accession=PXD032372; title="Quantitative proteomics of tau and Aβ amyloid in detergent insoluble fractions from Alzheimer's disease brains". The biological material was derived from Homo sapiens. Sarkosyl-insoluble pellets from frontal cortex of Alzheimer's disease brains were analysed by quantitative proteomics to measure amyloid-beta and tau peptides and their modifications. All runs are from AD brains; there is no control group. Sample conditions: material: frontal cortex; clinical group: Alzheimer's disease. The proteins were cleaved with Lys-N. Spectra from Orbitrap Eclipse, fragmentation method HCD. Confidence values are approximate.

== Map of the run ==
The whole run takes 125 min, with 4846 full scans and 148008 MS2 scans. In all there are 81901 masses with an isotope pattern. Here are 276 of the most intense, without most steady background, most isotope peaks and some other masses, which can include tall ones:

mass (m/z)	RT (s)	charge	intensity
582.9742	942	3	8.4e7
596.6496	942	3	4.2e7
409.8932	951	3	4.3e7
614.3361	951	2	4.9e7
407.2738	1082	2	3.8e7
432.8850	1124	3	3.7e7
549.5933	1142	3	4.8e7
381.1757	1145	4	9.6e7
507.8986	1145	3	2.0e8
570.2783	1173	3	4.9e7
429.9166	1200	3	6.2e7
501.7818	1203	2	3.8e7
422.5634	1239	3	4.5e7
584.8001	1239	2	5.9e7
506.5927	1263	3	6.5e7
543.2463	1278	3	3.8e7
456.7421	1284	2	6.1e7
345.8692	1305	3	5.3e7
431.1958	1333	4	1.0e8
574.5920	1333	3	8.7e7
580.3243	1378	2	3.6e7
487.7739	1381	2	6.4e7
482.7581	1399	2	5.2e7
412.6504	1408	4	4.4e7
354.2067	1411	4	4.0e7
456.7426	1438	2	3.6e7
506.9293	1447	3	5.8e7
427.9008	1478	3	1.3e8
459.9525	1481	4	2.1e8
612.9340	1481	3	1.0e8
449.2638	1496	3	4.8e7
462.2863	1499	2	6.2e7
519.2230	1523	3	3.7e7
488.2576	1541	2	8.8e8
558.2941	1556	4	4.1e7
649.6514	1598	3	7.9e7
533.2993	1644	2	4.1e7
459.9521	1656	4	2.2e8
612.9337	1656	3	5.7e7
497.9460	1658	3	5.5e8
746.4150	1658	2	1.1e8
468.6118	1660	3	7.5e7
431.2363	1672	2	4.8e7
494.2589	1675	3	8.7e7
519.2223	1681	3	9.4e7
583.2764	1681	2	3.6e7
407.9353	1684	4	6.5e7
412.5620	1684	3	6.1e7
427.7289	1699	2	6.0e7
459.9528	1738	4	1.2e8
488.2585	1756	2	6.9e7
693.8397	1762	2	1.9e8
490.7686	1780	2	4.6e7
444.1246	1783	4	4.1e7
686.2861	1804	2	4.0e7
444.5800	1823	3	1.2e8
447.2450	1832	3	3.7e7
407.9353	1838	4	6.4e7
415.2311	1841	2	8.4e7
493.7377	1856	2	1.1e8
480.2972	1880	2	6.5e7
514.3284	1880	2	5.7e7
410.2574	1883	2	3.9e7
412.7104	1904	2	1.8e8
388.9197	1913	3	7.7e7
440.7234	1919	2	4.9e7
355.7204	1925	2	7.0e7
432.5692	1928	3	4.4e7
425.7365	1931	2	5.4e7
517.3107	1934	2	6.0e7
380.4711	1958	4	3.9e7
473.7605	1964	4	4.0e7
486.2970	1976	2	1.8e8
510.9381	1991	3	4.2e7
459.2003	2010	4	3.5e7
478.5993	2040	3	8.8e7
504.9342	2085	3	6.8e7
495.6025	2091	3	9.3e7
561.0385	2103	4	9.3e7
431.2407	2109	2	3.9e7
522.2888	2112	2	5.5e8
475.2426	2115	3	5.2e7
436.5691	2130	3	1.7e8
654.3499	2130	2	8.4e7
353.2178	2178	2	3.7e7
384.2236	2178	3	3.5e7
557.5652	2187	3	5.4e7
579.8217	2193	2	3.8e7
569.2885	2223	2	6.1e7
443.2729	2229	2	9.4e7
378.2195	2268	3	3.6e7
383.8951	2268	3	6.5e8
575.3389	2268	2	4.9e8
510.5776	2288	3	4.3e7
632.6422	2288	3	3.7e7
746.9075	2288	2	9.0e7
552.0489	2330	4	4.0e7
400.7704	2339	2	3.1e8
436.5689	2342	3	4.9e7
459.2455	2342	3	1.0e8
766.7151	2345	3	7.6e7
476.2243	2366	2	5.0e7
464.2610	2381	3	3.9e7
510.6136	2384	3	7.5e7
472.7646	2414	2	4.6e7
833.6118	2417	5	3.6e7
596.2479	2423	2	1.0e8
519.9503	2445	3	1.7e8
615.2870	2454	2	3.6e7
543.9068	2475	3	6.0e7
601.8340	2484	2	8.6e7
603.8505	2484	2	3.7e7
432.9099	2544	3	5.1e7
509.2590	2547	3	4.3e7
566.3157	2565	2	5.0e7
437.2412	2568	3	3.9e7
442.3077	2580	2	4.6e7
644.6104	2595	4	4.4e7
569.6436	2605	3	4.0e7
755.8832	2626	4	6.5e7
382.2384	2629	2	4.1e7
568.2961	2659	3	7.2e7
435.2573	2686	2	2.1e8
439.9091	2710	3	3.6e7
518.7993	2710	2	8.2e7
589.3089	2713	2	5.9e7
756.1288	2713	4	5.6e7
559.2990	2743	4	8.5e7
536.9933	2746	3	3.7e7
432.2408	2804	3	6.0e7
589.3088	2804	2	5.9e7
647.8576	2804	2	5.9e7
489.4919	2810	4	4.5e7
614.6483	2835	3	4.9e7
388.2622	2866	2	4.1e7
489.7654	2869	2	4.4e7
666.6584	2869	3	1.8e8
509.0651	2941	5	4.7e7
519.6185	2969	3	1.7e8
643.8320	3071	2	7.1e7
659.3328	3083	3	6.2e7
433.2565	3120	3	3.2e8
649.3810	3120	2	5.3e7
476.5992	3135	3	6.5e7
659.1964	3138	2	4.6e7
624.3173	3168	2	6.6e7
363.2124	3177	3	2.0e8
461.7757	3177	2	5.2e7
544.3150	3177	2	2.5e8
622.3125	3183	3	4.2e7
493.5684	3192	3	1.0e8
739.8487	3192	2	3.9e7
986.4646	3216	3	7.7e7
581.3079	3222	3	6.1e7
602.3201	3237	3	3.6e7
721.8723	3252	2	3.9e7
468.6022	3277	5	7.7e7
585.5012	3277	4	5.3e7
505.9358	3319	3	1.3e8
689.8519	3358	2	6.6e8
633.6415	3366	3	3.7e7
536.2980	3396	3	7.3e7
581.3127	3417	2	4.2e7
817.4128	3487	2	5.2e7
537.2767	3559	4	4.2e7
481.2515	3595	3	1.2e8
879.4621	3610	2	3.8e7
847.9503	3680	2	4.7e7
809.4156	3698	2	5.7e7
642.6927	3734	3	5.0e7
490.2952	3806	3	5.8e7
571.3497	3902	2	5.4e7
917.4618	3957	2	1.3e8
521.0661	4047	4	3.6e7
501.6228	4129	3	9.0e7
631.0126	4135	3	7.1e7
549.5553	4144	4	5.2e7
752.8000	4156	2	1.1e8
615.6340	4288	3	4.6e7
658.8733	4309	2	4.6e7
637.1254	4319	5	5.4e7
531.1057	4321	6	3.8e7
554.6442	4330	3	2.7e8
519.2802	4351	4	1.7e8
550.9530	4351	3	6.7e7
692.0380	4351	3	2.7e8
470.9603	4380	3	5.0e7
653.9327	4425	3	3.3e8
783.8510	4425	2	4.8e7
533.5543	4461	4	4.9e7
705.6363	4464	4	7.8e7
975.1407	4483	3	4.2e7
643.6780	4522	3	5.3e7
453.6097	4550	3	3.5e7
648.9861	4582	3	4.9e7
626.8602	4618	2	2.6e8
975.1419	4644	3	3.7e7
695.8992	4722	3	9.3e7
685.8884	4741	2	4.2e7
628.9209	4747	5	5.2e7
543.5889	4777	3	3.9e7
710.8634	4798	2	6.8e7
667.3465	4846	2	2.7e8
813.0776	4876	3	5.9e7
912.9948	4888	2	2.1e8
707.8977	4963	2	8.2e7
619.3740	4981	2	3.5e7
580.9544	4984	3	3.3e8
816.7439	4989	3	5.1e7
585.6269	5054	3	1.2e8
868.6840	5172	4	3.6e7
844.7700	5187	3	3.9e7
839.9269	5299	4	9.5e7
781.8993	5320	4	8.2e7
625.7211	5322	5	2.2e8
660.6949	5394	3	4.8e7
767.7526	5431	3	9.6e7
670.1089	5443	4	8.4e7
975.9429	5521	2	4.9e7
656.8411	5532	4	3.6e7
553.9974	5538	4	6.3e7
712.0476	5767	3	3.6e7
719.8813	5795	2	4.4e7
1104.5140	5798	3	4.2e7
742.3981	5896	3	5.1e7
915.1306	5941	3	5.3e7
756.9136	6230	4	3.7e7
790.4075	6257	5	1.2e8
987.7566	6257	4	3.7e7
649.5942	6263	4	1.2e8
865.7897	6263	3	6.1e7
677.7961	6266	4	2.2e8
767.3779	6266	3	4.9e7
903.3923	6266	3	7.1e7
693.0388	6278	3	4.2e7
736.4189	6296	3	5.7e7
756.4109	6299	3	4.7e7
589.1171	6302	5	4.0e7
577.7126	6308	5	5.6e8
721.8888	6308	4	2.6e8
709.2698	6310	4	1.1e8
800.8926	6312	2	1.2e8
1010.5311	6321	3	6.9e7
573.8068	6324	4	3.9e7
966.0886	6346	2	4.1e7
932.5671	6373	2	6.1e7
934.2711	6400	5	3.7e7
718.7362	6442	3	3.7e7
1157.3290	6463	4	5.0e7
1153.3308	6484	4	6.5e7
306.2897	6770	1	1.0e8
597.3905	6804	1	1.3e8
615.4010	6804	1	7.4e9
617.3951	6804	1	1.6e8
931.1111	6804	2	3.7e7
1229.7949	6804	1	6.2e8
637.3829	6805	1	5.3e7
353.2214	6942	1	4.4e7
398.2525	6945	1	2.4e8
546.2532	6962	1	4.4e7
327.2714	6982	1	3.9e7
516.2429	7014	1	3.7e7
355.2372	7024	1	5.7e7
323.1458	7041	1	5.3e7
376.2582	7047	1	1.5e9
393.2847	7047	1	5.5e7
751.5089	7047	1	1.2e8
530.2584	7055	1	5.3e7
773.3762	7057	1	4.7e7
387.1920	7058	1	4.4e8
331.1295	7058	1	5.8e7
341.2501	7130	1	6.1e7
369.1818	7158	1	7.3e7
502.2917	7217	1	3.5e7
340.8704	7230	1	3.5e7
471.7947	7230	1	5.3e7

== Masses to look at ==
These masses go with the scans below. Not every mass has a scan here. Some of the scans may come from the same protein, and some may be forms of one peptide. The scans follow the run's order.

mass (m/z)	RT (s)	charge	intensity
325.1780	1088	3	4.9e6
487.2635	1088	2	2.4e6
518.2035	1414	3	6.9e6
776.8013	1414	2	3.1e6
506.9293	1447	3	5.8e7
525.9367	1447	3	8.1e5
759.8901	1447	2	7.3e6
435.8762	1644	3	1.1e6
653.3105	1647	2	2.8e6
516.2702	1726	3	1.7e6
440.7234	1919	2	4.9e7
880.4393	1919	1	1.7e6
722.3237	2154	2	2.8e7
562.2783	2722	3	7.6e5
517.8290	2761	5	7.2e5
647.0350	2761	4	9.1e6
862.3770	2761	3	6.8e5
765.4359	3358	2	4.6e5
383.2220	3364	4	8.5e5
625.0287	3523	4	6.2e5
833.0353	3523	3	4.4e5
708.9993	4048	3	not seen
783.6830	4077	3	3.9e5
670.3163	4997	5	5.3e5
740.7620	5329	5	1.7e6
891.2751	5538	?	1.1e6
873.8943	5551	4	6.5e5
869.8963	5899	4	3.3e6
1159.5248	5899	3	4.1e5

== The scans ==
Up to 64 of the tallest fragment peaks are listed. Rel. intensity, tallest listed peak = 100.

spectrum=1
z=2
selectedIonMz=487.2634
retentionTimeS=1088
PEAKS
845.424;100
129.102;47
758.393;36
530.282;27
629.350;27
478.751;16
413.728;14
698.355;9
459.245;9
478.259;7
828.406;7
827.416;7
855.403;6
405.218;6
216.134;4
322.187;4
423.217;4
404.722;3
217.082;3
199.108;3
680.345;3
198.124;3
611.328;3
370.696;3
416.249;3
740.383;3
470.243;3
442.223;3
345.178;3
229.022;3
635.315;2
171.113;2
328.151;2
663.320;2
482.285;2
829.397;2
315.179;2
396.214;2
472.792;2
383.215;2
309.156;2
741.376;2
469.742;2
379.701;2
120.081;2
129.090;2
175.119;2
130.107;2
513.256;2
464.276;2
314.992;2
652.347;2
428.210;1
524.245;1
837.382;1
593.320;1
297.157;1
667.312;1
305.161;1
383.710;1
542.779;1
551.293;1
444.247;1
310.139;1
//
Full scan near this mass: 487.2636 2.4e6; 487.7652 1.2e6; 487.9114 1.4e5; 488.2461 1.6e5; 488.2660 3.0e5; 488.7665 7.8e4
What it could be:
1) KSEVAHRF (confident, 99%)
Explained peaks: y7+ at 845.424 | y6+ at 758.393 | y4+ at 530.282 | y5+ at 629.350 | p-NH3++ at 478.751 | y3+ at 459.245 | p-H2O++ at 478.259 | y7-NH3+ at 828.406 | y7-H2O+ at 827.416 | b2+ at 216.134 | y2+ at 322.187 | y7++ at 423.217 | b7++ at 404.722 | int SE at 217.082 | b2-NH3+ at 199.108 | b2-H2O+ at 198.124 | y6-H2O++ at 370.696 | a4+ at 416.249 | y6-H2O+ at 740.383 | y3-NH3+ at 442.223 | b3+ at 345.178 | b6-NH3+ at 635.315 | int VA at 171.113 | b3-NH3+ at 328.151 | y5++ at 315.179 | b7-NH3++ at 396.214 | y6++ at 379.701 | F immonium at 120.081 | y4-NH3+ at 513.256 | b6+ at 652.347 | y2-NH3+ at 305.161 | b4+ at 444.247

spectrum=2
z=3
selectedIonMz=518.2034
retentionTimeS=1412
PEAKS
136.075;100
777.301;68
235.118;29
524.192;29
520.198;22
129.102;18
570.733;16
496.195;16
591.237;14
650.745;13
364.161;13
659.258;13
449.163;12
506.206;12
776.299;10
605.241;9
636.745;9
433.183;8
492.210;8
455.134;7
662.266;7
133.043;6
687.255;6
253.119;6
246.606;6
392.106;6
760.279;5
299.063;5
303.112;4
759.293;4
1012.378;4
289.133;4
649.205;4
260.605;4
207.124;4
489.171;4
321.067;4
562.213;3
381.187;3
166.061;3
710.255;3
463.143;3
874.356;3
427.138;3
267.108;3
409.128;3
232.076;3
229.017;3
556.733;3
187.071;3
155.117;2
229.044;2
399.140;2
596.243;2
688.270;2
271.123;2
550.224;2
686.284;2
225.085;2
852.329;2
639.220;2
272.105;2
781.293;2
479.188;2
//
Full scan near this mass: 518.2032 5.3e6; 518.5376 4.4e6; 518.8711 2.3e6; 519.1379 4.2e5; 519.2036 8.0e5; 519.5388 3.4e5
What it could be:
1) KC(+57.02)C(+57.02)AAADPHEC(+57.02)YA (confident, 99%)
Explained peaks: Y immonium at 136.075 | b7+ at 777.301 | int PH at 235.118 | int PHEC(+57.02) at 524.192 | b4+ at 520.198 | b10++ at 570.733 | b5+ at 591.237 | b11++ at 650.745 | int PHE at 364.161 | b3+ at 449.163 | b9++ at 506.206 | y6+ at 776.299 | b6+ at 662.266 | C(cam) immonium at 133.043 | int PHEC(+57.02)Y at 687.255 | y2+ at 253.119 | int C(+57.02)C(+57.02)A at 392.106 | b7-NH3+ at 760.279 | int C(+57.02)AA at 303.112 | b7-H2O+ at 759.293 | b2+ at 289.133 | b4++ at 260.605 | int PH-CO at 207.124 | int C(+57.02)C(+57.02) at 321.067 | b10-NH3++ at 562.213 | int C(+57.02)C(+57.02)AA at 463.143 | b8+ at 874.356 | int HEC(+57.02) at 427.138 | int HE at 267.108 | int HEC(+57.02)-H2O at 409.128 | int C(+57.02)A at 232.076 | int AD at 187.071 | b2-H2O+ at 271.123 | b3++ at 225.085 | b2-NH3+ at 272.105 | int DPHE at 479.188

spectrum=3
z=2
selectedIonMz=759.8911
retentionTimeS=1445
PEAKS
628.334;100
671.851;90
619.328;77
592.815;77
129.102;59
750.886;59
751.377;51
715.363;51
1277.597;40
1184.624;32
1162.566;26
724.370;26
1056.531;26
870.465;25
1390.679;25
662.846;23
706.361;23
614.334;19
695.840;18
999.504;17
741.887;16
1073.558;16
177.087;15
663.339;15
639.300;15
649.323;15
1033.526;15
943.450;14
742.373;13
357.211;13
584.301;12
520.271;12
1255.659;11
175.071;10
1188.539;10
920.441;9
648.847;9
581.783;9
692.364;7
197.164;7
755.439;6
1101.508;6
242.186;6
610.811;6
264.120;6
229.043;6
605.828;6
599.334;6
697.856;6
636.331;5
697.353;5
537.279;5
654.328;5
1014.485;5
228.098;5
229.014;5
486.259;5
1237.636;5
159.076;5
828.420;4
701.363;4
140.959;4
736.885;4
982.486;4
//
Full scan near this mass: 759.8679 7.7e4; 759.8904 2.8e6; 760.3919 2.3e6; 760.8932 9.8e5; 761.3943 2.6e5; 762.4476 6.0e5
What it could be:
1) KLDELRDEGKASSA (confident, 99%)
Explained peaks: b11++ at 628.334 | b12++ at 671.851 | b11-H2O++ at 619.328 | b10++ at 592.815 | p-H2O++ at 750.886 | p-NH3++ at 751.377 | b13++ at 715.363 | y12+ at 1277.597 | b10+ at 1184.624 | y11+ at 1162.566 | b9+ at 1056.531 | b7+ at 870.465 | y13+ at 1390.679 | b12-H2O++ at 662.846 | b13-H2O++ at 706.361 | y13++ at 695.840 | b8+ at 999.504 | y2+ at 177.087 | b12-NH3++ at 663.339 | y12++ at 639.300 | y10+ at 1033.526 | b3+ at 357.211 | b10-NH3++ at 584.301 | y6+ at 520.271 | b11+ at 1255.659 | int SS at 175.071 | y9+ at 920.441 | y11++ at 581.783 | b6+ at 755.439 | b2+ at 242.186 | y3+ at 264.120 | b5+ at 599.334 | b4+ at 486.259 | y2-H2O+ at 159.076 | b8-NH3+ at 982.486

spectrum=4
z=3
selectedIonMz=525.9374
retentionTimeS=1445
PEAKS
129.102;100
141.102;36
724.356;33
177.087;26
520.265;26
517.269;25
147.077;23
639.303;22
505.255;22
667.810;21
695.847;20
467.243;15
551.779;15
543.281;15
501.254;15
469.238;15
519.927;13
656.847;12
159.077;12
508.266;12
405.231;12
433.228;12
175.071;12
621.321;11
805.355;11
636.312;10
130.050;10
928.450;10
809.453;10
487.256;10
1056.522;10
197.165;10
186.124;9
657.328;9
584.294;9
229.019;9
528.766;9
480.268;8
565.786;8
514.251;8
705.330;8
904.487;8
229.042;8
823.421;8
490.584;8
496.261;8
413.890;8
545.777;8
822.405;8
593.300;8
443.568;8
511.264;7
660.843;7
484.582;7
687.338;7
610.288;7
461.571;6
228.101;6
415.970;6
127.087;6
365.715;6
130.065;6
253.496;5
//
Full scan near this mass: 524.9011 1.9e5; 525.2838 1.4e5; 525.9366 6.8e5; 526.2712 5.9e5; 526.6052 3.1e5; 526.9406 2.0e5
What it could be:
1) KLDE(+57.02)LRDEGKASSA (doubtful, 25%)
2) KLDELRDE(+57.02)GKASSA (doubtful, 15%)
3) KLDELRD(+57.02)EGKASSA (doubtful, 10%)
4) KLD(+57.02)ELRDEGKASSA (doubtful, 10%)
Localization is not certain.
Explained peaks (best match): y13++ at 724.356 | y2+ at 177.087 | y6+ at 520.265 | y10++ at 517.269 | y12++ at 667.810 | b4+ at 543.281 | p-H2O+++ at 519.927 | b11++ at 656.847 | y2-H2O+ at 159.077 | y10-H2O++ at 508.266 | b10++ at 621.321 | b8+ at 1056.522 | b8++ at 528.766 | y11++ at 610.288

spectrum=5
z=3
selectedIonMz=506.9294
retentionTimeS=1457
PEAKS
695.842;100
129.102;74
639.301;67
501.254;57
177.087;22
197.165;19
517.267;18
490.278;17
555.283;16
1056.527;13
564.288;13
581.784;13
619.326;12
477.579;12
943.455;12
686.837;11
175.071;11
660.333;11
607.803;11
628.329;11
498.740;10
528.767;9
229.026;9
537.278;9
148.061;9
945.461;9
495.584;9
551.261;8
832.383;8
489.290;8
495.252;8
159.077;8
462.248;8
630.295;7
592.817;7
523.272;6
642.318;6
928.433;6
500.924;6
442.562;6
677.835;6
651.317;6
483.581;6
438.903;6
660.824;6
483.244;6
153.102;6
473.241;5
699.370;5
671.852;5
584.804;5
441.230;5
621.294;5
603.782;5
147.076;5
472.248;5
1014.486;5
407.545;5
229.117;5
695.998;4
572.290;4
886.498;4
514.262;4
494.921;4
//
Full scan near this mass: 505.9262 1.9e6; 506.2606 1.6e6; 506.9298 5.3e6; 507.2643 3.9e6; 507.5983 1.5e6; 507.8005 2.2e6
Same neutral mass as scan 3, at another charge and at about the same time. Recurring here: that scan's b9+, b10++, b11++, b12++, y2+, y11++, y12++ and y13++.
What it could be:
1) KLDELRDEGKASSA (confident, 99%)
Explained peaks: y13++ at 695.842 | y12++ at 639.301 | p-NH3+++ at 501.254 | y2+ at 177.087 | y10++ at 517.267 | b9+ at 1056.527 | y11++ at 581.784 | b11-H2O++ at 619.326 | y13-H2O++ at 686.837 | int SS at 175.071 | b11++ at 628.329 | b9++ at 528.767 | y2-H2O+ at 159.077 | y12-H2O++ at 630.295 | b10++ at 592.817 | p-H2O+++ at 500.924 | b12++ at 671.852 | int SS-CO at 147.076 | int LD at 229.117 | int DELR at 514.262

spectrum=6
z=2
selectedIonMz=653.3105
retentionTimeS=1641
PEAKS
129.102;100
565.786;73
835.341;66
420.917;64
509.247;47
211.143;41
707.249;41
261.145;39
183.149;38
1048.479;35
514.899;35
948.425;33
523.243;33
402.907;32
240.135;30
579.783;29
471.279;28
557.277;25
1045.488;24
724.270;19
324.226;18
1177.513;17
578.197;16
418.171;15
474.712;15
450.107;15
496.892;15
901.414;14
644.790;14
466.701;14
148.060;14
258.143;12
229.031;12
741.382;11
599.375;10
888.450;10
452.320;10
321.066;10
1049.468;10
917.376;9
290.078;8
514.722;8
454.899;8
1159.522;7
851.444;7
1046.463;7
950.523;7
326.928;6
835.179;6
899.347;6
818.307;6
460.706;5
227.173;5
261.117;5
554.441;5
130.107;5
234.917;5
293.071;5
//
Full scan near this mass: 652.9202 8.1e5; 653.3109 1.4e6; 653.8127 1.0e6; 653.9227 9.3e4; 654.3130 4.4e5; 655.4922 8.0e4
What it could be:
1) KEC(+57.02)C(+57.02)EKPLLE (confident, 99%)
Explained peaks: b6+ at 835.341 | b5+ at 707.249 | y2+ at 261.145 | y8+ at 1048.479 | b8++ at 523.243 | b2-H2O+ at 240.135 | b9++ at 579.783 | y4+ at 471.279 | b8+ at 1045.488 | int PLL at 324.226 | y9+ at 1177.513 | b4+ at 578.197 | b3+ at 418.171 | int EC(+57.02)C(+57.02) at 450.107 | p-NH3++ at 644.790 | b7++ at 466.701 | y1+ at 148.060 | b2+ at 258.143 | y5+ at 599.375 | y7+ at 888.450 | int KPLL at 452.320 | b8-NH3++ at 514.722 | y9-H2O+ at 1159.522 | b6-NH3+ at 818.307

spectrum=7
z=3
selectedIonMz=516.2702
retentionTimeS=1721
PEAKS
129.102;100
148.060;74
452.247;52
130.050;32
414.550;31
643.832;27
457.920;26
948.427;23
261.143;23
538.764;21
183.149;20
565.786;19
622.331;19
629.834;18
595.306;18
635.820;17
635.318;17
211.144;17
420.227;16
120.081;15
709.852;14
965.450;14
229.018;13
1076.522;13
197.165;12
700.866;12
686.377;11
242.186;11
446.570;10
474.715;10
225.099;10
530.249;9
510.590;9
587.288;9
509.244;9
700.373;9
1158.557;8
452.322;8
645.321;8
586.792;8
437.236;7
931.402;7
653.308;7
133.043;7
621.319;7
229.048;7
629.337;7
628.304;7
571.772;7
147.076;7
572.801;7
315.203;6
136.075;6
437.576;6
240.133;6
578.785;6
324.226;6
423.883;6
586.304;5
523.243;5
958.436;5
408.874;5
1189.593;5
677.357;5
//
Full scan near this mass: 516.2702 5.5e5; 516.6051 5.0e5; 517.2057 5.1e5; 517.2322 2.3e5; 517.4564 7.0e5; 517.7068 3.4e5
Against scan 6, this peptide measures about 241.18 Da heavier. The peaks in common include that scan's y1+ and y2+. Moved by the same mass, divided by the ion's charge: that scan's b5+ to 948.427 (b7+ here), b6+ to 1076.522 (b8+ here), b7++ to 587.288 (b9++ here), b8++ to 643.832 (b10++ here), b9++ to 700.373 (b11++ here).
What it could be:
1) KLKEC(+57.02)C(+57.02)EKPLLE (confident, 99%)
Explained peaks: y1+ at 148.060 | y1-H2O+ at 130.050 | b10++ at 643.832 | b7+ at 948.427 | y2+ at 261.143 | b8++ at 538.764 | b10-NH3++ 13C at 635.820 | b10-NH3++ at 635.318 | y11++ at 709.852 | b8+ at 1076.522 | b2+ at 242.186 | b7++ at 474.715 | b8-NH3++ at 530.249 | p-NH3+++ at 510.590 | b9++ at 587.288 | b11++ at 700.373 | int KPLL at 452.322 | b7-NH3+ at 931.402 | y10++ at 653.308 | C(cam) immonium at 133.043 | int PLL at 324.226

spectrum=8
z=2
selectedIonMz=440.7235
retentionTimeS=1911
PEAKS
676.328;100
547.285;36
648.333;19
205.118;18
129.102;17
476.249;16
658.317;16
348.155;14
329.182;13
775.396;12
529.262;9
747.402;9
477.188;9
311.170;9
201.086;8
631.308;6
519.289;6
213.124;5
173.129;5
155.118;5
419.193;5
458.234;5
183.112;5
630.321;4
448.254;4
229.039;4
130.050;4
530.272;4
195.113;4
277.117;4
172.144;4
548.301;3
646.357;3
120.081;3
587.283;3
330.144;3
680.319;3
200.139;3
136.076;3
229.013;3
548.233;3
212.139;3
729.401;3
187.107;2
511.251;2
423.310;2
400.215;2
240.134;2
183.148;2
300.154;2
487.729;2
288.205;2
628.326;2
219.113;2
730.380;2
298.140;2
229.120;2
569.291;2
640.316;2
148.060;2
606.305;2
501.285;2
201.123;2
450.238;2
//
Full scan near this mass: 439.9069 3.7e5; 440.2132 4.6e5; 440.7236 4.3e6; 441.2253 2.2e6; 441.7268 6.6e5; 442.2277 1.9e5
What it could be:
1) KAEFAEVS (confident, 99%)
Explained peaks: b6+ at 676.328 | b5+ at 547.285 | a6+ at 648.333 | y2+ at 205.118 | b4+ at 476.249 | b6-H2O+ at 658.317 | int AEF at 348.155 | b3+ at 329.182 | b7+ at 775.396 | a7+ at 747.402 | b3-H2O+ at 311.170 | int AE at 201.086 | a5+ at 519.289 | int AEFA at 419.193 | b4-H2O+ at 458.234 | b2-NH3+ at 183.112 | a4+ at 448.254 | int EF at 277.117 | a2+ at 172.144 | F immonium at 120.081 | int AEF-H2O at 330.144 | b2+ at 200.139 | y2-H2O+ at 187.107 | int AEV at 300.154 | int FA at 219.113 | int EV at 229.120 | int EV-CO at 201.123

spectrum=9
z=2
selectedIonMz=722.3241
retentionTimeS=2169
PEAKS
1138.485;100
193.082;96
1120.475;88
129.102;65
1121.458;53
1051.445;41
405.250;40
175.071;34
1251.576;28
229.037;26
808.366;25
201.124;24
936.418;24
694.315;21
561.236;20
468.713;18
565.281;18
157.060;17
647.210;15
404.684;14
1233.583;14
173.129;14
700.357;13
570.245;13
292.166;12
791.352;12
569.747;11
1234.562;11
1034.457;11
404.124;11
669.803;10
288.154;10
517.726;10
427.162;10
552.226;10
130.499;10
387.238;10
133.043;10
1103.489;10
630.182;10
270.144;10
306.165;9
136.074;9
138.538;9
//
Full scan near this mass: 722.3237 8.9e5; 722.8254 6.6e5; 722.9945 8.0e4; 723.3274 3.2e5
What it could be:
1) KYIC(+57.02)ENQDSISS (confident, 99%)
Explained peaks: b9+ at 1138.485 | y2+ at 193.082 | b9-H2O+ at 1120.475 | b9-NH3+ at 1121.458 | b8+ at 1051.445 | b3+ at 405.250 | y2-H2O+ at 175.071 | b10+ at 1251.576 | b6+ at 808.366 | int SI at 201.124 | b7+ at 936.418 | b5+ at 694.315 | b9-NH3++ at 561.236 | b7++ at 468.713 | b4+ at 565.281 | b6++ at 404.684 | int SI-CO at 173.129 | b9++ 13C at 570.245 | b2+ at 292.166 | b6-NH3+ at 791.352 | b9++ at 569.747 | int C(+57.02)EN at 404.124 | b11++ at 669.803 | y3-H2O+ at 288.154 | b3-H2O+ at 387.238 | C(cam) immonium at 133.043 | y3+ at 306.165 | Y immonium at 136.074

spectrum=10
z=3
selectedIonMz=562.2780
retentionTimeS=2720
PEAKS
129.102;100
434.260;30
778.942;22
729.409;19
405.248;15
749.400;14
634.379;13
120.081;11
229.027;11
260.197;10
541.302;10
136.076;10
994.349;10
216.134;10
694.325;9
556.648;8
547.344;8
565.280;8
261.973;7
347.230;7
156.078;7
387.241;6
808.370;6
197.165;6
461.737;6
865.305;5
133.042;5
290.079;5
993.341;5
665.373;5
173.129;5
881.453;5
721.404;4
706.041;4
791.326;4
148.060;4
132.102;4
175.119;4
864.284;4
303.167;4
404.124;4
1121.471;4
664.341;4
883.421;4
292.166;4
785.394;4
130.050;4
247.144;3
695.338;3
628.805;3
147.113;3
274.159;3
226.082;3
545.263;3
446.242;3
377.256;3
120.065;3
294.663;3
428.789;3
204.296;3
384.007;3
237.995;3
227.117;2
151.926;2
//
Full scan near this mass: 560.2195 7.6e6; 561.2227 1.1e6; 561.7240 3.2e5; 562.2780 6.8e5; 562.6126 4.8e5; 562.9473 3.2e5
Relative to scan 9, this peptide measures about 241.18 Da heavier. Recurring here: scan 9's b2+, b3+, b4+, b5+ and b6+. Shifted by that mass: that scan's y2+ to 434.260 (y4+ here), y3+ to 547.344 (y5+ here).
What it could be:
1) KYIC(+57.02)ENQDSISSKL (confident, 99%)
Explained peaks: y4+ at 434.260 | b3+ at 405.248 | y7+ at 749.400 | y6+ at 634.379 | y2+ at 260.197 | Y immonium at 136.076 | b5+ at 694.325 | y5+ at 547.344 | b4+ at 565.280 | y3+ at 347.230 | b3-H2O+ at 387.241 | b6+ at 808.370 | C(cam) immonium at 133.042 | y1+ at 132.102 | int SSK at 303.167 | int C(+57.02)EN at 404.124 | b9-NH3+ at 1121.471 | b2+ at 292.166 | b2-H2O+ at 274.159 | a3+ at 377.256

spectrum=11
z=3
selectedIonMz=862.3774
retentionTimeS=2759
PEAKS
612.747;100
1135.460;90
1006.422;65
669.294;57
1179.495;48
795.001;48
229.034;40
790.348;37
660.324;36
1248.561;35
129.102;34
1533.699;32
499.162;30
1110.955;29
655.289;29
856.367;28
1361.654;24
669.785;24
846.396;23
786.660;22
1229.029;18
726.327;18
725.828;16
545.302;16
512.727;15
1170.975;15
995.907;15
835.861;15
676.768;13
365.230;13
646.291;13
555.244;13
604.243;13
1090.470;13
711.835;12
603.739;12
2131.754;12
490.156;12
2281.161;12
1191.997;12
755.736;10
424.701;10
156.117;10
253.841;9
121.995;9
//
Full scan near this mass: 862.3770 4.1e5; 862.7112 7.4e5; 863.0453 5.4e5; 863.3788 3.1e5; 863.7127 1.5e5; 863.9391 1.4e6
What it could be:
1) KVHTEC(+57.02)C(+57.02)HGDLLEC(+57.02)ADDRADLA (confident, 99%)
Explained peaks: b10++ at 612.747 | y10+ at 1135.460 | y9+ at 1006.422 | b11++ at 669.294 | y20++ at 1179.495 | b13++ at 790.348 | y6+ at 660.324 | y11+ at 1248.561 | y14+ at 1533.699 | y19++ at 1110.955 | p-H2O+++ at 856.367 | y12+ at 1361.654 | y8+ at 846.396 | y20+++ at 786.660 | y21++ at 1229.029 | b12++ 13C at 726.327 | b12++ at 725.828 | y5+ at 545.302 | y20-NH3++ at 1170.975 | y17++ at 995.907 | y15++ at 835.861 | b3+ at 365.230 | b9++ at 555.244 | b10-NH3++ at 604.243 | b18-NH3++ at 1090.470 | b10-H2O++ at 603.739 | b20++ at 1191.997

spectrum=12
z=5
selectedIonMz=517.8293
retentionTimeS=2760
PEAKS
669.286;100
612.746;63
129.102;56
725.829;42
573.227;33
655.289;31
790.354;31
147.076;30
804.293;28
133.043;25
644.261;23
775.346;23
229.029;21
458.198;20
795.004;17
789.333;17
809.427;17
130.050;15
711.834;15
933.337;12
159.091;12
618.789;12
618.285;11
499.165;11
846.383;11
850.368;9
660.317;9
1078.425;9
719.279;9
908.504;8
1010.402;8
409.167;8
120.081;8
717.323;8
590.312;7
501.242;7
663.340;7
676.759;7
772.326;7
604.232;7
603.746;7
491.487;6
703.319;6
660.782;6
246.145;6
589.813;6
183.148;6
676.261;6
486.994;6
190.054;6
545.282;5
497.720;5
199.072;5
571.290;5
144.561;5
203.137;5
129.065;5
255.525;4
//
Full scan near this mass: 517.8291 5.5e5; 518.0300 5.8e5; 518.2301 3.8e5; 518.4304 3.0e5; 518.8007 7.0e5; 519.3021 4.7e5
The same neutral mass as scan 11, in a different charge state and at about the same time. The peaks in common include scan 11's b10++, b11++, b12++, b13++ and y8+.
What it could be:
1) KVHTEC(+57.02)C(+57.02)HGDLLEC(+57.02)ADDRADLA (fairly confident, 90%)
Explained peaks: b11++ at 669.286 | b10++ at 612.746 | b12++ at 725.829 | b13++ at 790.354 | C(cam) immonium at 133.043 | y7+ at 775.346 | b7++ at 458.198 | b20+++ at 795.004 | y8+ at 846.383 | b12-NH3++ at 717.323 | b10-NH3++ at 604.232 | b10-H2O++ at 603.746 | b11-NH3++ at 660.782 | y2+ at 203.137

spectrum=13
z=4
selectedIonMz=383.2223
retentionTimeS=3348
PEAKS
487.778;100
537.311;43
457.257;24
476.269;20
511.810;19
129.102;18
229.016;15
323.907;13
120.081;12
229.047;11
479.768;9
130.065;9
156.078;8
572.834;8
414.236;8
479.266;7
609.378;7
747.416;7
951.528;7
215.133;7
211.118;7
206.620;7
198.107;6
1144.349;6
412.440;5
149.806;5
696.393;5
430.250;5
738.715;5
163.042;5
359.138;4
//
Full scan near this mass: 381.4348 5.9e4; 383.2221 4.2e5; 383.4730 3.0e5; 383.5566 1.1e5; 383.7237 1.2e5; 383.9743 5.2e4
What it could be:
1) KAWAVARLSQRFP (fairly confident, 90%)
Explained peaks: y8++ at 487.778 | y9++ at 537.311 | b4+ at 457.257 | F immonium at 120.081 | y8-NH3++ 13C at 479.768 | y10++ at 572.834 | y8-NH3++ at 479.266 | y6+ at 747.416

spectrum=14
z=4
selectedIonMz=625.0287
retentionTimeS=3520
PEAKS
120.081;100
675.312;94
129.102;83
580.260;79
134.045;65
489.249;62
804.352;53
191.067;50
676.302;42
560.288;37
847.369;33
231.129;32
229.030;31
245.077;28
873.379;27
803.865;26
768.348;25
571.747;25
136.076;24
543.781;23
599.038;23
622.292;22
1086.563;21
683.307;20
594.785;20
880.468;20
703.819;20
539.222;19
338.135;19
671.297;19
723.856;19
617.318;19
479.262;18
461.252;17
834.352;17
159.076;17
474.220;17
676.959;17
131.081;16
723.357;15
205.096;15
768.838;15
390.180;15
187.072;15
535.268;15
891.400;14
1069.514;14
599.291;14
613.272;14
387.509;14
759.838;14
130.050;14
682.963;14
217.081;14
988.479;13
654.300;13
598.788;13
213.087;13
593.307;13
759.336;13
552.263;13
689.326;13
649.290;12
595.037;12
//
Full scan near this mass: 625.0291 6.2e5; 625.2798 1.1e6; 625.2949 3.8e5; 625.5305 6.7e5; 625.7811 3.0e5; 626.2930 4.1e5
What it could be:
1) KTC(+57.02)VADESAENC(+57.02)DKSLHTLFGD (confident, 99%)
Explained peaks: F immonium at 120.081 | b6+ at 675.312 | y1+ at 134.045 | b4+ at 489.249 | b7+ at 804.352 | y2+ at 191.067 | b5+ at 560.288 | y15++ at 847.369 | int DE at 245.077 | b8-H2O+ at 873.379 | y14++ at 803.865 | y13++ at 768.348 | y12++ at 703.819 | y3+ at 338.135 | a4+ at 461.252 | int SA at 159.076 | int SA-CO at 131.081 | int FG at 205.096 | b3+ at 390.180 | int AD at 187.072 | b8+ at 891.400 | y13-NH3++ at 759.838 | b18+++ at 682.963 | int ES at 217.081 | y13-H2O++ at 759.336 | y5+ at 552.263 | y6+ at 689.326 | b17+++ at 649.290

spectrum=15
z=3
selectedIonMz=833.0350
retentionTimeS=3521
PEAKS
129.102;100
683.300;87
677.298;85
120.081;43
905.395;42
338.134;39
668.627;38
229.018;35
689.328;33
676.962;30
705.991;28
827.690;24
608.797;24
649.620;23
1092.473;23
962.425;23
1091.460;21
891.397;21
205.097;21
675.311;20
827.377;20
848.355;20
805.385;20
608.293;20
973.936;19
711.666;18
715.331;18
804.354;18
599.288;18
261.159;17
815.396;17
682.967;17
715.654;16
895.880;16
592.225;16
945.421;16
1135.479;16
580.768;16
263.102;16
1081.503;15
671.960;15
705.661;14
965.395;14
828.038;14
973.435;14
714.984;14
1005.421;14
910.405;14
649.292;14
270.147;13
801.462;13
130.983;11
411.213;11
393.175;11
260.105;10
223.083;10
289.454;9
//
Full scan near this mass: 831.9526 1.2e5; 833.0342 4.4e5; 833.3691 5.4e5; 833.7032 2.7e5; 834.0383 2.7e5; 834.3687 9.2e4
The same neutral mass as scan 14, at another charge and at about the same time. Shared peaks include scan 14's b6+, b7+, b8+, y3+ and y6+.
What it could be:
1) KTC(+57.02)VADESAENC(+57.02)DKSLHTLFGD (fairly confident, 90%)
Explained peaks: F immonium at 120.081 | y3+ at 338.134 | y6+ at 689.328 | b10+ 13C at 1092.473 | b9+ at 962.425 | b10+ at 1091.460 | b8+ at 891.397 | b6+ at 675.311 | p-NH3+++ at 827.377 | b15++ at 848.355 | b17++ 13C at 973.936 | b7+ at 804.354 | b16-H2O++ at 895.880 | b17++ at 973.435

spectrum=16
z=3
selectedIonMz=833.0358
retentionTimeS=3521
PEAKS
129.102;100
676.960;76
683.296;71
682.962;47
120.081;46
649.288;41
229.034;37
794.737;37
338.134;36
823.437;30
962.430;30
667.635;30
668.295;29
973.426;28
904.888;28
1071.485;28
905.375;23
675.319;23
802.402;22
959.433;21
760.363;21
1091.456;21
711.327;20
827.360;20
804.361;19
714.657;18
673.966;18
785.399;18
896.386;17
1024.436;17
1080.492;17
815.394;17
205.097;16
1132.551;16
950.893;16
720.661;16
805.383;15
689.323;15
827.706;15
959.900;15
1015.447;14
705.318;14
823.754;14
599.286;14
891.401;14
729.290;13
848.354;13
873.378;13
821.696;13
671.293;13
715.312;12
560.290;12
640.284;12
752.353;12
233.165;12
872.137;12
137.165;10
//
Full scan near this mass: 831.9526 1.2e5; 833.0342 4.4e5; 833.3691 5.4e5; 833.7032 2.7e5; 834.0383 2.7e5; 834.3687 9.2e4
Same neutral mass as scan 14, in a different charge state and at about the same time. The peaks in common include scan 14's b5+, b6+, b7+, b8+, y3+ and y6+.
What it could be:
1) KTC(+57.02)VADESAENC(+57.02)DKSLHTLFGD (confident, 99%)
Explained peaks: F immonium at 120.081 | y3+ at 338.134 | b9+ at 962.430 | b17++ at 973.426 | b16++ at 904.888 | b19-H2O++ at 1071.485 | b6+ at 675.319 | y7+ at 802.402 | b10+ at 1091.456 | p-NH3+++ at 827.360 | b7+ at 804.361 | b16-NH3++ at 896.386 | b19++ at 1080.492 | y10+ at 1132.551 | y6+ at 689.323 | b18-NH3++ at 1015.447 | b8+ at 891.401 | b15++ at 848.354 | b8-H2O+ at 873.378 | b5+ at 560.290

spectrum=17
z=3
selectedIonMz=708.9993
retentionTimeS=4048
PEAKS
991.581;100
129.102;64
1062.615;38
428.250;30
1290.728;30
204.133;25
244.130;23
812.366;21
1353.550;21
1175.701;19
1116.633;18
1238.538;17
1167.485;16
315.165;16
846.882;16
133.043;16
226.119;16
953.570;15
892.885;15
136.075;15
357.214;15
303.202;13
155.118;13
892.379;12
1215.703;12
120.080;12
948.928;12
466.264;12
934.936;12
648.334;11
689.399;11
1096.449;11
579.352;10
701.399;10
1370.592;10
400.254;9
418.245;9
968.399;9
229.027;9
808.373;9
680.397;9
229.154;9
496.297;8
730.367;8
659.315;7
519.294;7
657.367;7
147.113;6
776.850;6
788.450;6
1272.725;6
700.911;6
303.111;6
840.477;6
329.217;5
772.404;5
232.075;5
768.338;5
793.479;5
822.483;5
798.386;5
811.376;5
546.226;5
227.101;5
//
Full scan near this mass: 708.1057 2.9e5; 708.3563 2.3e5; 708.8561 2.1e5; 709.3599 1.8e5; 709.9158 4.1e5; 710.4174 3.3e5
What it could be:
1) KAAFTEC(+57.02)C(+57.02)QAADKAAC(+57.02)LLP (confident, 99%)
Explained peaks: b15++ at 812.366 | b12+ at 1353.550 | b11+ at 1238.538 | b10+ at 1167.485 | int ADK at 315.165 | C(cam) immonium at 133.043 | b16++ 13C at 892.885 | b16++ at 892.379 | F immonium at 120.080 | b17++ at 948.928 | b6+ at 648.334 | b9+ at 1096.449 | b4+ at 418.245 | b8+ at 968.399 | b7+ at 808.373 | y2+ at 229.154 | y12++ at 659.315 | b5+ at 519.294 | b14++ at 776.850 | int AAC(+57.02) at 303.111 | b14-NH3++ at 768.338
Looks chimeric with: KDIAPTLTLYVGK, charge 2, m/z 709.92; its peaks: y1+ at 147.113 | y2+ at 204.133 | b2+ at 244.130 | y3+ at 303.202 | b3+ at 357.214 | b4+ at 428.250 | y4+ at 466.264 | y5+ at 579.352 | y6+ at 680.397 | y7+ at 793.479 | b8+ at 840.477 | b9+ at 953.570 | y9+ at 991.581 | y10+ at 1062.615 | b10+ at 1116.633 | y11+ at 1175.701 | b11+ at 1215.703 | b12+ at 1272.725 | y12+ at 1290.728

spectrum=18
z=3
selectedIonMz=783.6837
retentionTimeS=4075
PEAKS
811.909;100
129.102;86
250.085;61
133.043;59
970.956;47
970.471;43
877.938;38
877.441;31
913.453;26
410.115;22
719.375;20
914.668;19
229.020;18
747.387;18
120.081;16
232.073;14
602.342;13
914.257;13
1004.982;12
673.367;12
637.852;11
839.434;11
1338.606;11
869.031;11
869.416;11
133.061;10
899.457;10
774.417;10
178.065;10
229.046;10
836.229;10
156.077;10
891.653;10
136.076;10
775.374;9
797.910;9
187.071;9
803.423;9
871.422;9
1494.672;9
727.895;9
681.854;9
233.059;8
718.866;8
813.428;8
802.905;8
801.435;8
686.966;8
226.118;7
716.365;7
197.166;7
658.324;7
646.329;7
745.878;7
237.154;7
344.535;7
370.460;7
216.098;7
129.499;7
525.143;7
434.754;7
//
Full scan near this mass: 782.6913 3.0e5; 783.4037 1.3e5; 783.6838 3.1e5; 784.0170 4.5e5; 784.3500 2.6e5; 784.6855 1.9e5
What it could be:
1) KLC(+57.02)TVATLRETYGEMADC(+57.02)C(+57.02)A (fairly confident, 90%)
Explained peaks: b14++ at 811.909 | y2+ at 250.085 | C(cam) immonium at 133.043 | b17++ at 970.471 | b15++ 13C at 877.938 | b15++ at 877.441 | y3+ at 410.115 | b13++ at 747.387 | y2-H2O+ at 232.073 | b5+ at 602.342 | b6+ at 673.367 | b7+ at 774.417 | Y immonium at 136.076 | b14-H2O++ at 802.905 | y4+ at 525.143

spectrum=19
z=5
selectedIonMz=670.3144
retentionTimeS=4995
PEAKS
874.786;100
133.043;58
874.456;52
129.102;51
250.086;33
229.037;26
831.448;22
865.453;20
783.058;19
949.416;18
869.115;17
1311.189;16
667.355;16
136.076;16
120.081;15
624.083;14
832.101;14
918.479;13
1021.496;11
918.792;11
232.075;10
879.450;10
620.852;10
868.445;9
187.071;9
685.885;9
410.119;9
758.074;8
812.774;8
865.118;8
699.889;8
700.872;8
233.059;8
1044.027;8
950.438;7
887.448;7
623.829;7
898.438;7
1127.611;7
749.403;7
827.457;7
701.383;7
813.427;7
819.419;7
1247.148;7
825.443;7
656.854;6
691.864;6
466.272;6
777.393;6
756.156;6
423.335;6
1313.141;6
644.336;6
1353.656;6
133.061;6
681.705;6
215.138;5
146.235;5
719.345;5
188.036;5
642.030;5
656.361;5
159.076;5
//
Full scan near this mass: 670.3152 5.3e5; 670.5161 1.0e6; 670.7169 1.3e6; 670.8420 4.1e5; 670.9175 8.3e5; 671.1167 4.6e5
Against scan 18, the neutral mass is about 998.51 Da heavier. Recurring here: scan 18's y2+ and y3+. Moved by the same mass, divided by the ion's charge: scan 18's b14++ to 1311.189 (b23++ here).
What it could be:
1) KSLHTLFGDKLC(+57.02)TVATLRETYGEMADC(+57.02)C(+57.02)A (fairly confident, 90%)
Explained peaks: b23+++ 13C at 874.786 | C(cam) immonium at 133.043 | b23+++ at 874.456 | y2+ at 250.086 | b22+++ at 831.448 | b23++ at 1311.189 | Y immonium at 136.076 | F immonium at 120.081 | y2-H2O+ at 232.075 | b11++ at 620.852 | y3+ at 410.119 | b20+++ at 758.074 | b12++ at 700.872 | b10+ at 1127.611 | b15-H2O++ at 827.457 | b12-H2O++ at 691.864 | b4+ at 466.272

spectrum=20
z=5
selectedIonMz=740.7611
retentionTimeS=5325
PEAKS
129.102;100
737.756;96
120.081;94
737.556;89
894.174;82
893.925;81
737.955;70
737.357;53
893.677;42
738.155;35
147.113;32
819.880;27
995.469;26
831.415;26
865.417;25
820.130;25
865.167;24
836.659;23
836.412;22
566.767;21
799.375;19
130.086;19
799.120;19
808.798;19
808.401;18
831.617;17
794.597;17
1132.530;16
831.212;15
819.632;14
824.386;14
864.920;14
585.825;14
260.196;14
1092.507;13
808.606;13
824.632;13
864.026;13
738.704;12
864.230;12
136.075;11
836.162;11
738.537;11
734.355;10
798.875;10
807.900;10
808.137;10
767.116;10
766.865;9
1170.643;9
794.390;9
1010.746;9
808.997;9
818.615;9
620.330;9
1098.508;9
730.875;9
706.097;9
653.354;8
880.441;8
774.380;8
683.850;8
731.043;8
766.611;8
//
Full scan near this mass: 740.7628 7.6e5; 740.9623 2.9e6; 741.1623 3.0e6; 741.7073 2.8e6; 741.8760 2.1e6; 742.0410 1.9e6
What it could be:
1) KDDNPNLPRLVRPEVDVMC(+57.02)TAFHDNEETFLK (fairly confident, 90%)
Explained peaks: y1-H2O+ at 129.102 | p-NH3^5 13C2 at 737.756 | F immonium at 120.081 | p-NH3^5 13C at 737.556 | p-NH3^5 13C3 at 737.955 | p-NH3^5 at 737.357 | y1+ at 147.113 | y8+ at 995.469 | y9++ at 566.767 | y1-NH3+ at 130.086 | y9+ at 1132.530 | y2+ at 260.196 | b16+++ at 620.330 | b28+++ at 1098.508 | b17+++ at 653.354 | y7+ at 880.441

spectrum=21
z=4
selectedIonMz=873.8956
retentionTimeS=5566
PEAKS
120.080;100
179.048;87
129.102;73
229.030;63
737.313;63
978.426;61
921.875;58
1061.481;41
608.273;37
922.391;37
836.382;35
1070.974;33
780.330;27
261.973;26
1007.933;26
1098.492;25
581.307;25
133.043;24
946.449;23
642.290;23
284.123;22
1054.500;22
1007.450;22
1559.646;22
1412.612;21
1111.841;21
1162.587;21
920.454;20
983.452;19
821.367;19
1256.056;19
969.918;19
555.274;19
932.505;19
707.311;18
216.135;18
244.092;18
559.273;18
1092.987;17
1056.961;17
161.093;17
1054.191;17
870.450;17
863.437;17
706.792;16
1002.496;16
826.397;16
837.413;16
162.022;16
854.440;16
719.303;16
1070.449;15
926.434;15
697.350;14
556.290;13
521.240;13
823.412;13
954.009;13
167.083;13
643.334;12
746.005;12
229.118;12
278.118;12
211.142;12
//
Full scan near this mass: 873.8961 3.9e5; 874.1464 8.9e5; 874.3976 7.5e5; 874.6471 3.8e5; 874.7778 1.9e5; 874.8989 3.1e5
What it could be:
1) KSHC(+57.02)IAEVENDEM(+15.99)PADLPSLAADFVESKDVC(+57.02) (confident, 99%)
Explained peaks: F immonium at 120.080 | y1+ at 179.048 | y6+ at 737.313 | b17++ at 978.426 | b16++ at 921.875 | b19-H2O++ at 1061.481 | y5+ at 608.273 | y7+ at 836.382 | b13++ at 780.330 | y9+ at 1098.492 | C(cam) immonium at 133.043 | b11++ at 642.290 | int PAD at 284.123 | b9+ at 1054.500 | b13+ at 1559.646 | b12+ at 1412.612 | y8+ at 983.452 | b17-NH3++ at 969.918 | int PSLAAD at 555.274 | b2+ at 216.135 | int EN at 244.092 | b7+ at 826.397 | y6-H2O+ at 719.303 | b6+ at 697.350 | y4+ at 521.240 | int EV at 229.118 | y2+ at 278.118

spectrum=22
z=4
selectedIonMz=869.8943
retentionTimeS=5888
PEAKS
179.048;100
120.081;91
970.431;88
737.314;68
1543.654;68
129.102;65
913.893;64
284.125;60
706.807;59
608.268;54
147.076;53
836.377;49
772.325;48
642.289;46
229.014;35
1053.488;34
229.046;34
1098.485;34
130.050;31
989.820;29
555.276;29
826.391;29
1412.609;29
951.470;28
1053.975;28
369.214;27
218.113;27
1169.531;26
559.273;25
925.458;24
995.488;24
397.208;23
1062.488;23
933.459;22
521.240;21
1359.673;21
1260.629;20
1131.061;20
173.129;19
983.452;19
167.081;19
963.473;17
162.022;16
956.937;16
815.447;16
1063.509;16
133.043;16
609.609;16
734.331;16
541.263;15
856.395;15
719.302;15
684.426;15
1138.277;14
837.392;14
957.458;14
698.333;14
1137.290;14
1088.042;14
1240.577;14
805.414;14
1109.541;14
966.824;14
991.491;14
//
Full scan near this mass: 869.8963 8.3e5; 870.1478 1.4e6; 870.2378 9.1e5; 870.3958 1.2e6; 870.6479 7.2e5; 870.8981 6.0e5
Relative to scan 21, this peptide measures about 16.01 Da lighter. The peaks in common include scan 21's b12+, y1+, y4+, y5+, y6+, y7+, y8+ and y9+. Shifted by that mass, divided by the ion's charge: that scan's b13+ to 1543.654, b13++ to 772.325, b16++ to 913.893, b17++ to 970.431.
What it could be:
1) KSHC(+57.02)IAEVENDEMPADLPSLAADFVESKDVC(+57.02) (confident, 99%)
Explained peaks: y1+ at 179.048 | F immonium at 120.081 | b17++ at 970.431 | y6+ at 737.314 | b13+ at 1543.654 | b16++ at 913.893 | int PAD at 284.125 | b12++ at 706.807 | y5+ at 608.268 | y7+ at 836.377 | b13++ at 772.325 | b11++ at 642.289 | y9+ at 1098.485 | int PSLAAD at 555.276 | b7+ at 826.391 | b12+ at 1412.609 | b19-NH3++ at 1053.975 | int PSLA at 369.214 | y10+ at 1169.531 | b8+ at 925.458 | int PADL at 397.208 | b19++ at 1062.488 | y4+ at 521.240 | y8+ at 983.452 | C(cam) immonium at 133.043 | y6-H2O+ at 719.302

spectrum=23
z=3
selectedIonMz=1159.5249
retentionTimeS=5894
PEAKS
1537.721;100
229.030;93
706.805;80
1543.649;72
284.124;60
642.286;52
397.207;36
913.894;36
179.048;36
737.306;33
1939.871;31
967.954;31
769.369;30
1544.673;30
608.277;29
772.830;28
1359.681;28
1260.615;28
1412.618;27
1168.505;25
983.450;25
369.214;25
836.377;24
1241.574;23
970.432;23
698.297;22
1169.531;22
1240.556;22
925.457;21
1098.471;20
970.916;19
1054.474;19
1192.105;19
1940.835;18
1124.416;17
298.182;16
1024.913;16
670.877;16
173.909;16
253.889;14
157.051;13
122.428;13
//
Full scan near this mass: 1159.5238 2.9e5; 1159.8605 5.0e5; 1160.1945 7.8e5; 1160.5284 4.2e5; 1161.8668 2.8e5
Same neutral mass as scan 22, in a different charge state and at about the same time. Recurring here: scan 22's b17++, y1+, y5+, y6+, y7+, y8+, y9+ and y10+.
What it could be:
1) KSHC(+57.02)IAEVENDEMPADLPSLAADFVESKDVC(+57.02) (fairly confident, 90%)
Explained peaks: y14+ at 1537.721 | b12++ at 706.805 | b13+ at 1543.649 | int PAD at 284.124 | b11++ at 642.286 | int PADL at 397.207 | b16++ at 913.894 | y1+ at 179.048 | y6+ at 737.306 | b17+ at 1939.871 | y14++ at 769.369 | y5+ at 608.277 | b12+ at 1412.618 | y8+ at 983.450 | int PSLA at 369.214 | y7+ at 836.377 | b17++ at 970.432 | b12-NH3++ at 698.297 | y10+ at 1169.531 | y11+ at 1240.556 | b8+ at 925.457 | y9+ at 1098.471

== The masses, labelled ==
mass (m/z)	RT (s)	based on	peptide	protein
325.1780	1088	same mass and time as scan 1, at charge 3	KSEVAHRF	ALB
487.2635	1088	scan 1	KSEVAHRF	ALB
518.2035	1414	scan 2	KC(+57.02)C(+57.02)AAADPHEC(+57.02)YA	ALB
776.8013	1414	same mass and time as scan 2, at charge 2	KC(+57.02)C(+57.02)AAADPHEC(+57.02)YA	ALB
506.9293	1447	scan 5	KLDELRDEGKASSA	ALB
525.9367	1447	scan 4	KLDE(+57.02)LRDEGKASSA (only a guess)	ALB, if the peptide is right
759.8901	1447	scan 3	KLDELRDEGKASSA	ALB
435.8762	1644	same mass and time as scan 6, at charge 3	KEC(+57.02)C(+57.02)EKPLLE	ALB
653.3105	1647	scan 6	KEC(+57.02)C(+57.02)EKPLLE	ALB
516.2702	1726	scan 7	KLKEC(+57.02)C(+57.02)EKPLLE	ALB
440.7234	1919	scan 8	KAEFAEVS	ALB
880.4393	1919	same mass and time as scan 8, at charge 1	KAEFAEVS	ALB
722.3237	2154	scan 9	KYIC(+57.02)ENQDSISS	ALB
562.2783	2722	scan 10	KYIC(+57.02)ENQDSISSKL	ALB
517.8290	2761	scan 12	KVHTEC(+57.02)C(+57.02)HGDLLEC(+57.02)ADDRADLA	ALB
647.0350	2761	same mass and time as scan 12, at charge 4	KVHTEC(+57.02)C(+57.02)HGDLLEC(+57.02)ADDRADLA	ALB
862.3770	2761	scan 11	KVHTEC(+57.02)C(+57.02)HGDLLEC(+57.02)ADDRADLA	ALB
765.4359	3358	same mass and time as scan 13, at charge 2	KAWAVARLSQRFP	ALB
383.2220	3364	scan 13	KAWAVARLSQRFP	ALB
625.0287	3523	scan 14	KTC(+57.02)VADESAENC(+57.02)DKSLHTLFGD	ALB
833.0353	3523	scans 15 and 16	KTC(+57.02)VADESAENC(+57.02)DKSLHTLFGD	ALB
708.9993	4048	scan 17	KAAFTEC(+57.02)C(+57.02)QAADKAAC(+57.02)LLP	ALB
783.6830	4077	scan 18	KLC(+57.02)TVATLRETYGEMADC(+57.02)C(+57.02)A	ALB
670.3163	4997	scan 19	KSLHTLFGDKLC(+57.02)TVATLRETYGEMADC(+57.02)C(+57.02)A	ALB
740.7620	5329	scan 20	KDDNPNLPRLVRPEVDVMC(+57.02)TAFHDNEETFLK	ALB
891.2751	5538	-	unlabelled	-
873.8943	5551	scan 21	KSHC(+57.02)IAEVENDEM(+15.99)PADLPSLAADFVESKDVC(+57.02)	ALB
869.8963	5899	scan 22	KSHC(+57.02)IAEVENDEMPADLPSLAADFVESKDVC(+57.02)	ALB
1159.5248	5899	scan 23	KSHC(+57.02)IAEVENDEMPADLPSLAADFVESKDVC(+57.02)	ALB

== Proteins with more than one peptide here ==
- Scans 1, 2, 3, 5, 6, 7, 8, 9, 10, 11, 12, 13, 14, 15, 16, 17, 18, 19, 20, 21, 22 and 23: 16 peptides of Albumin (ALB, P02768). These scans cover residues 28-35, 75-116, 130-160, 186-218, 236-256, 264-340 and 383-395 of its 609 residues. Scan 4 may belong here too.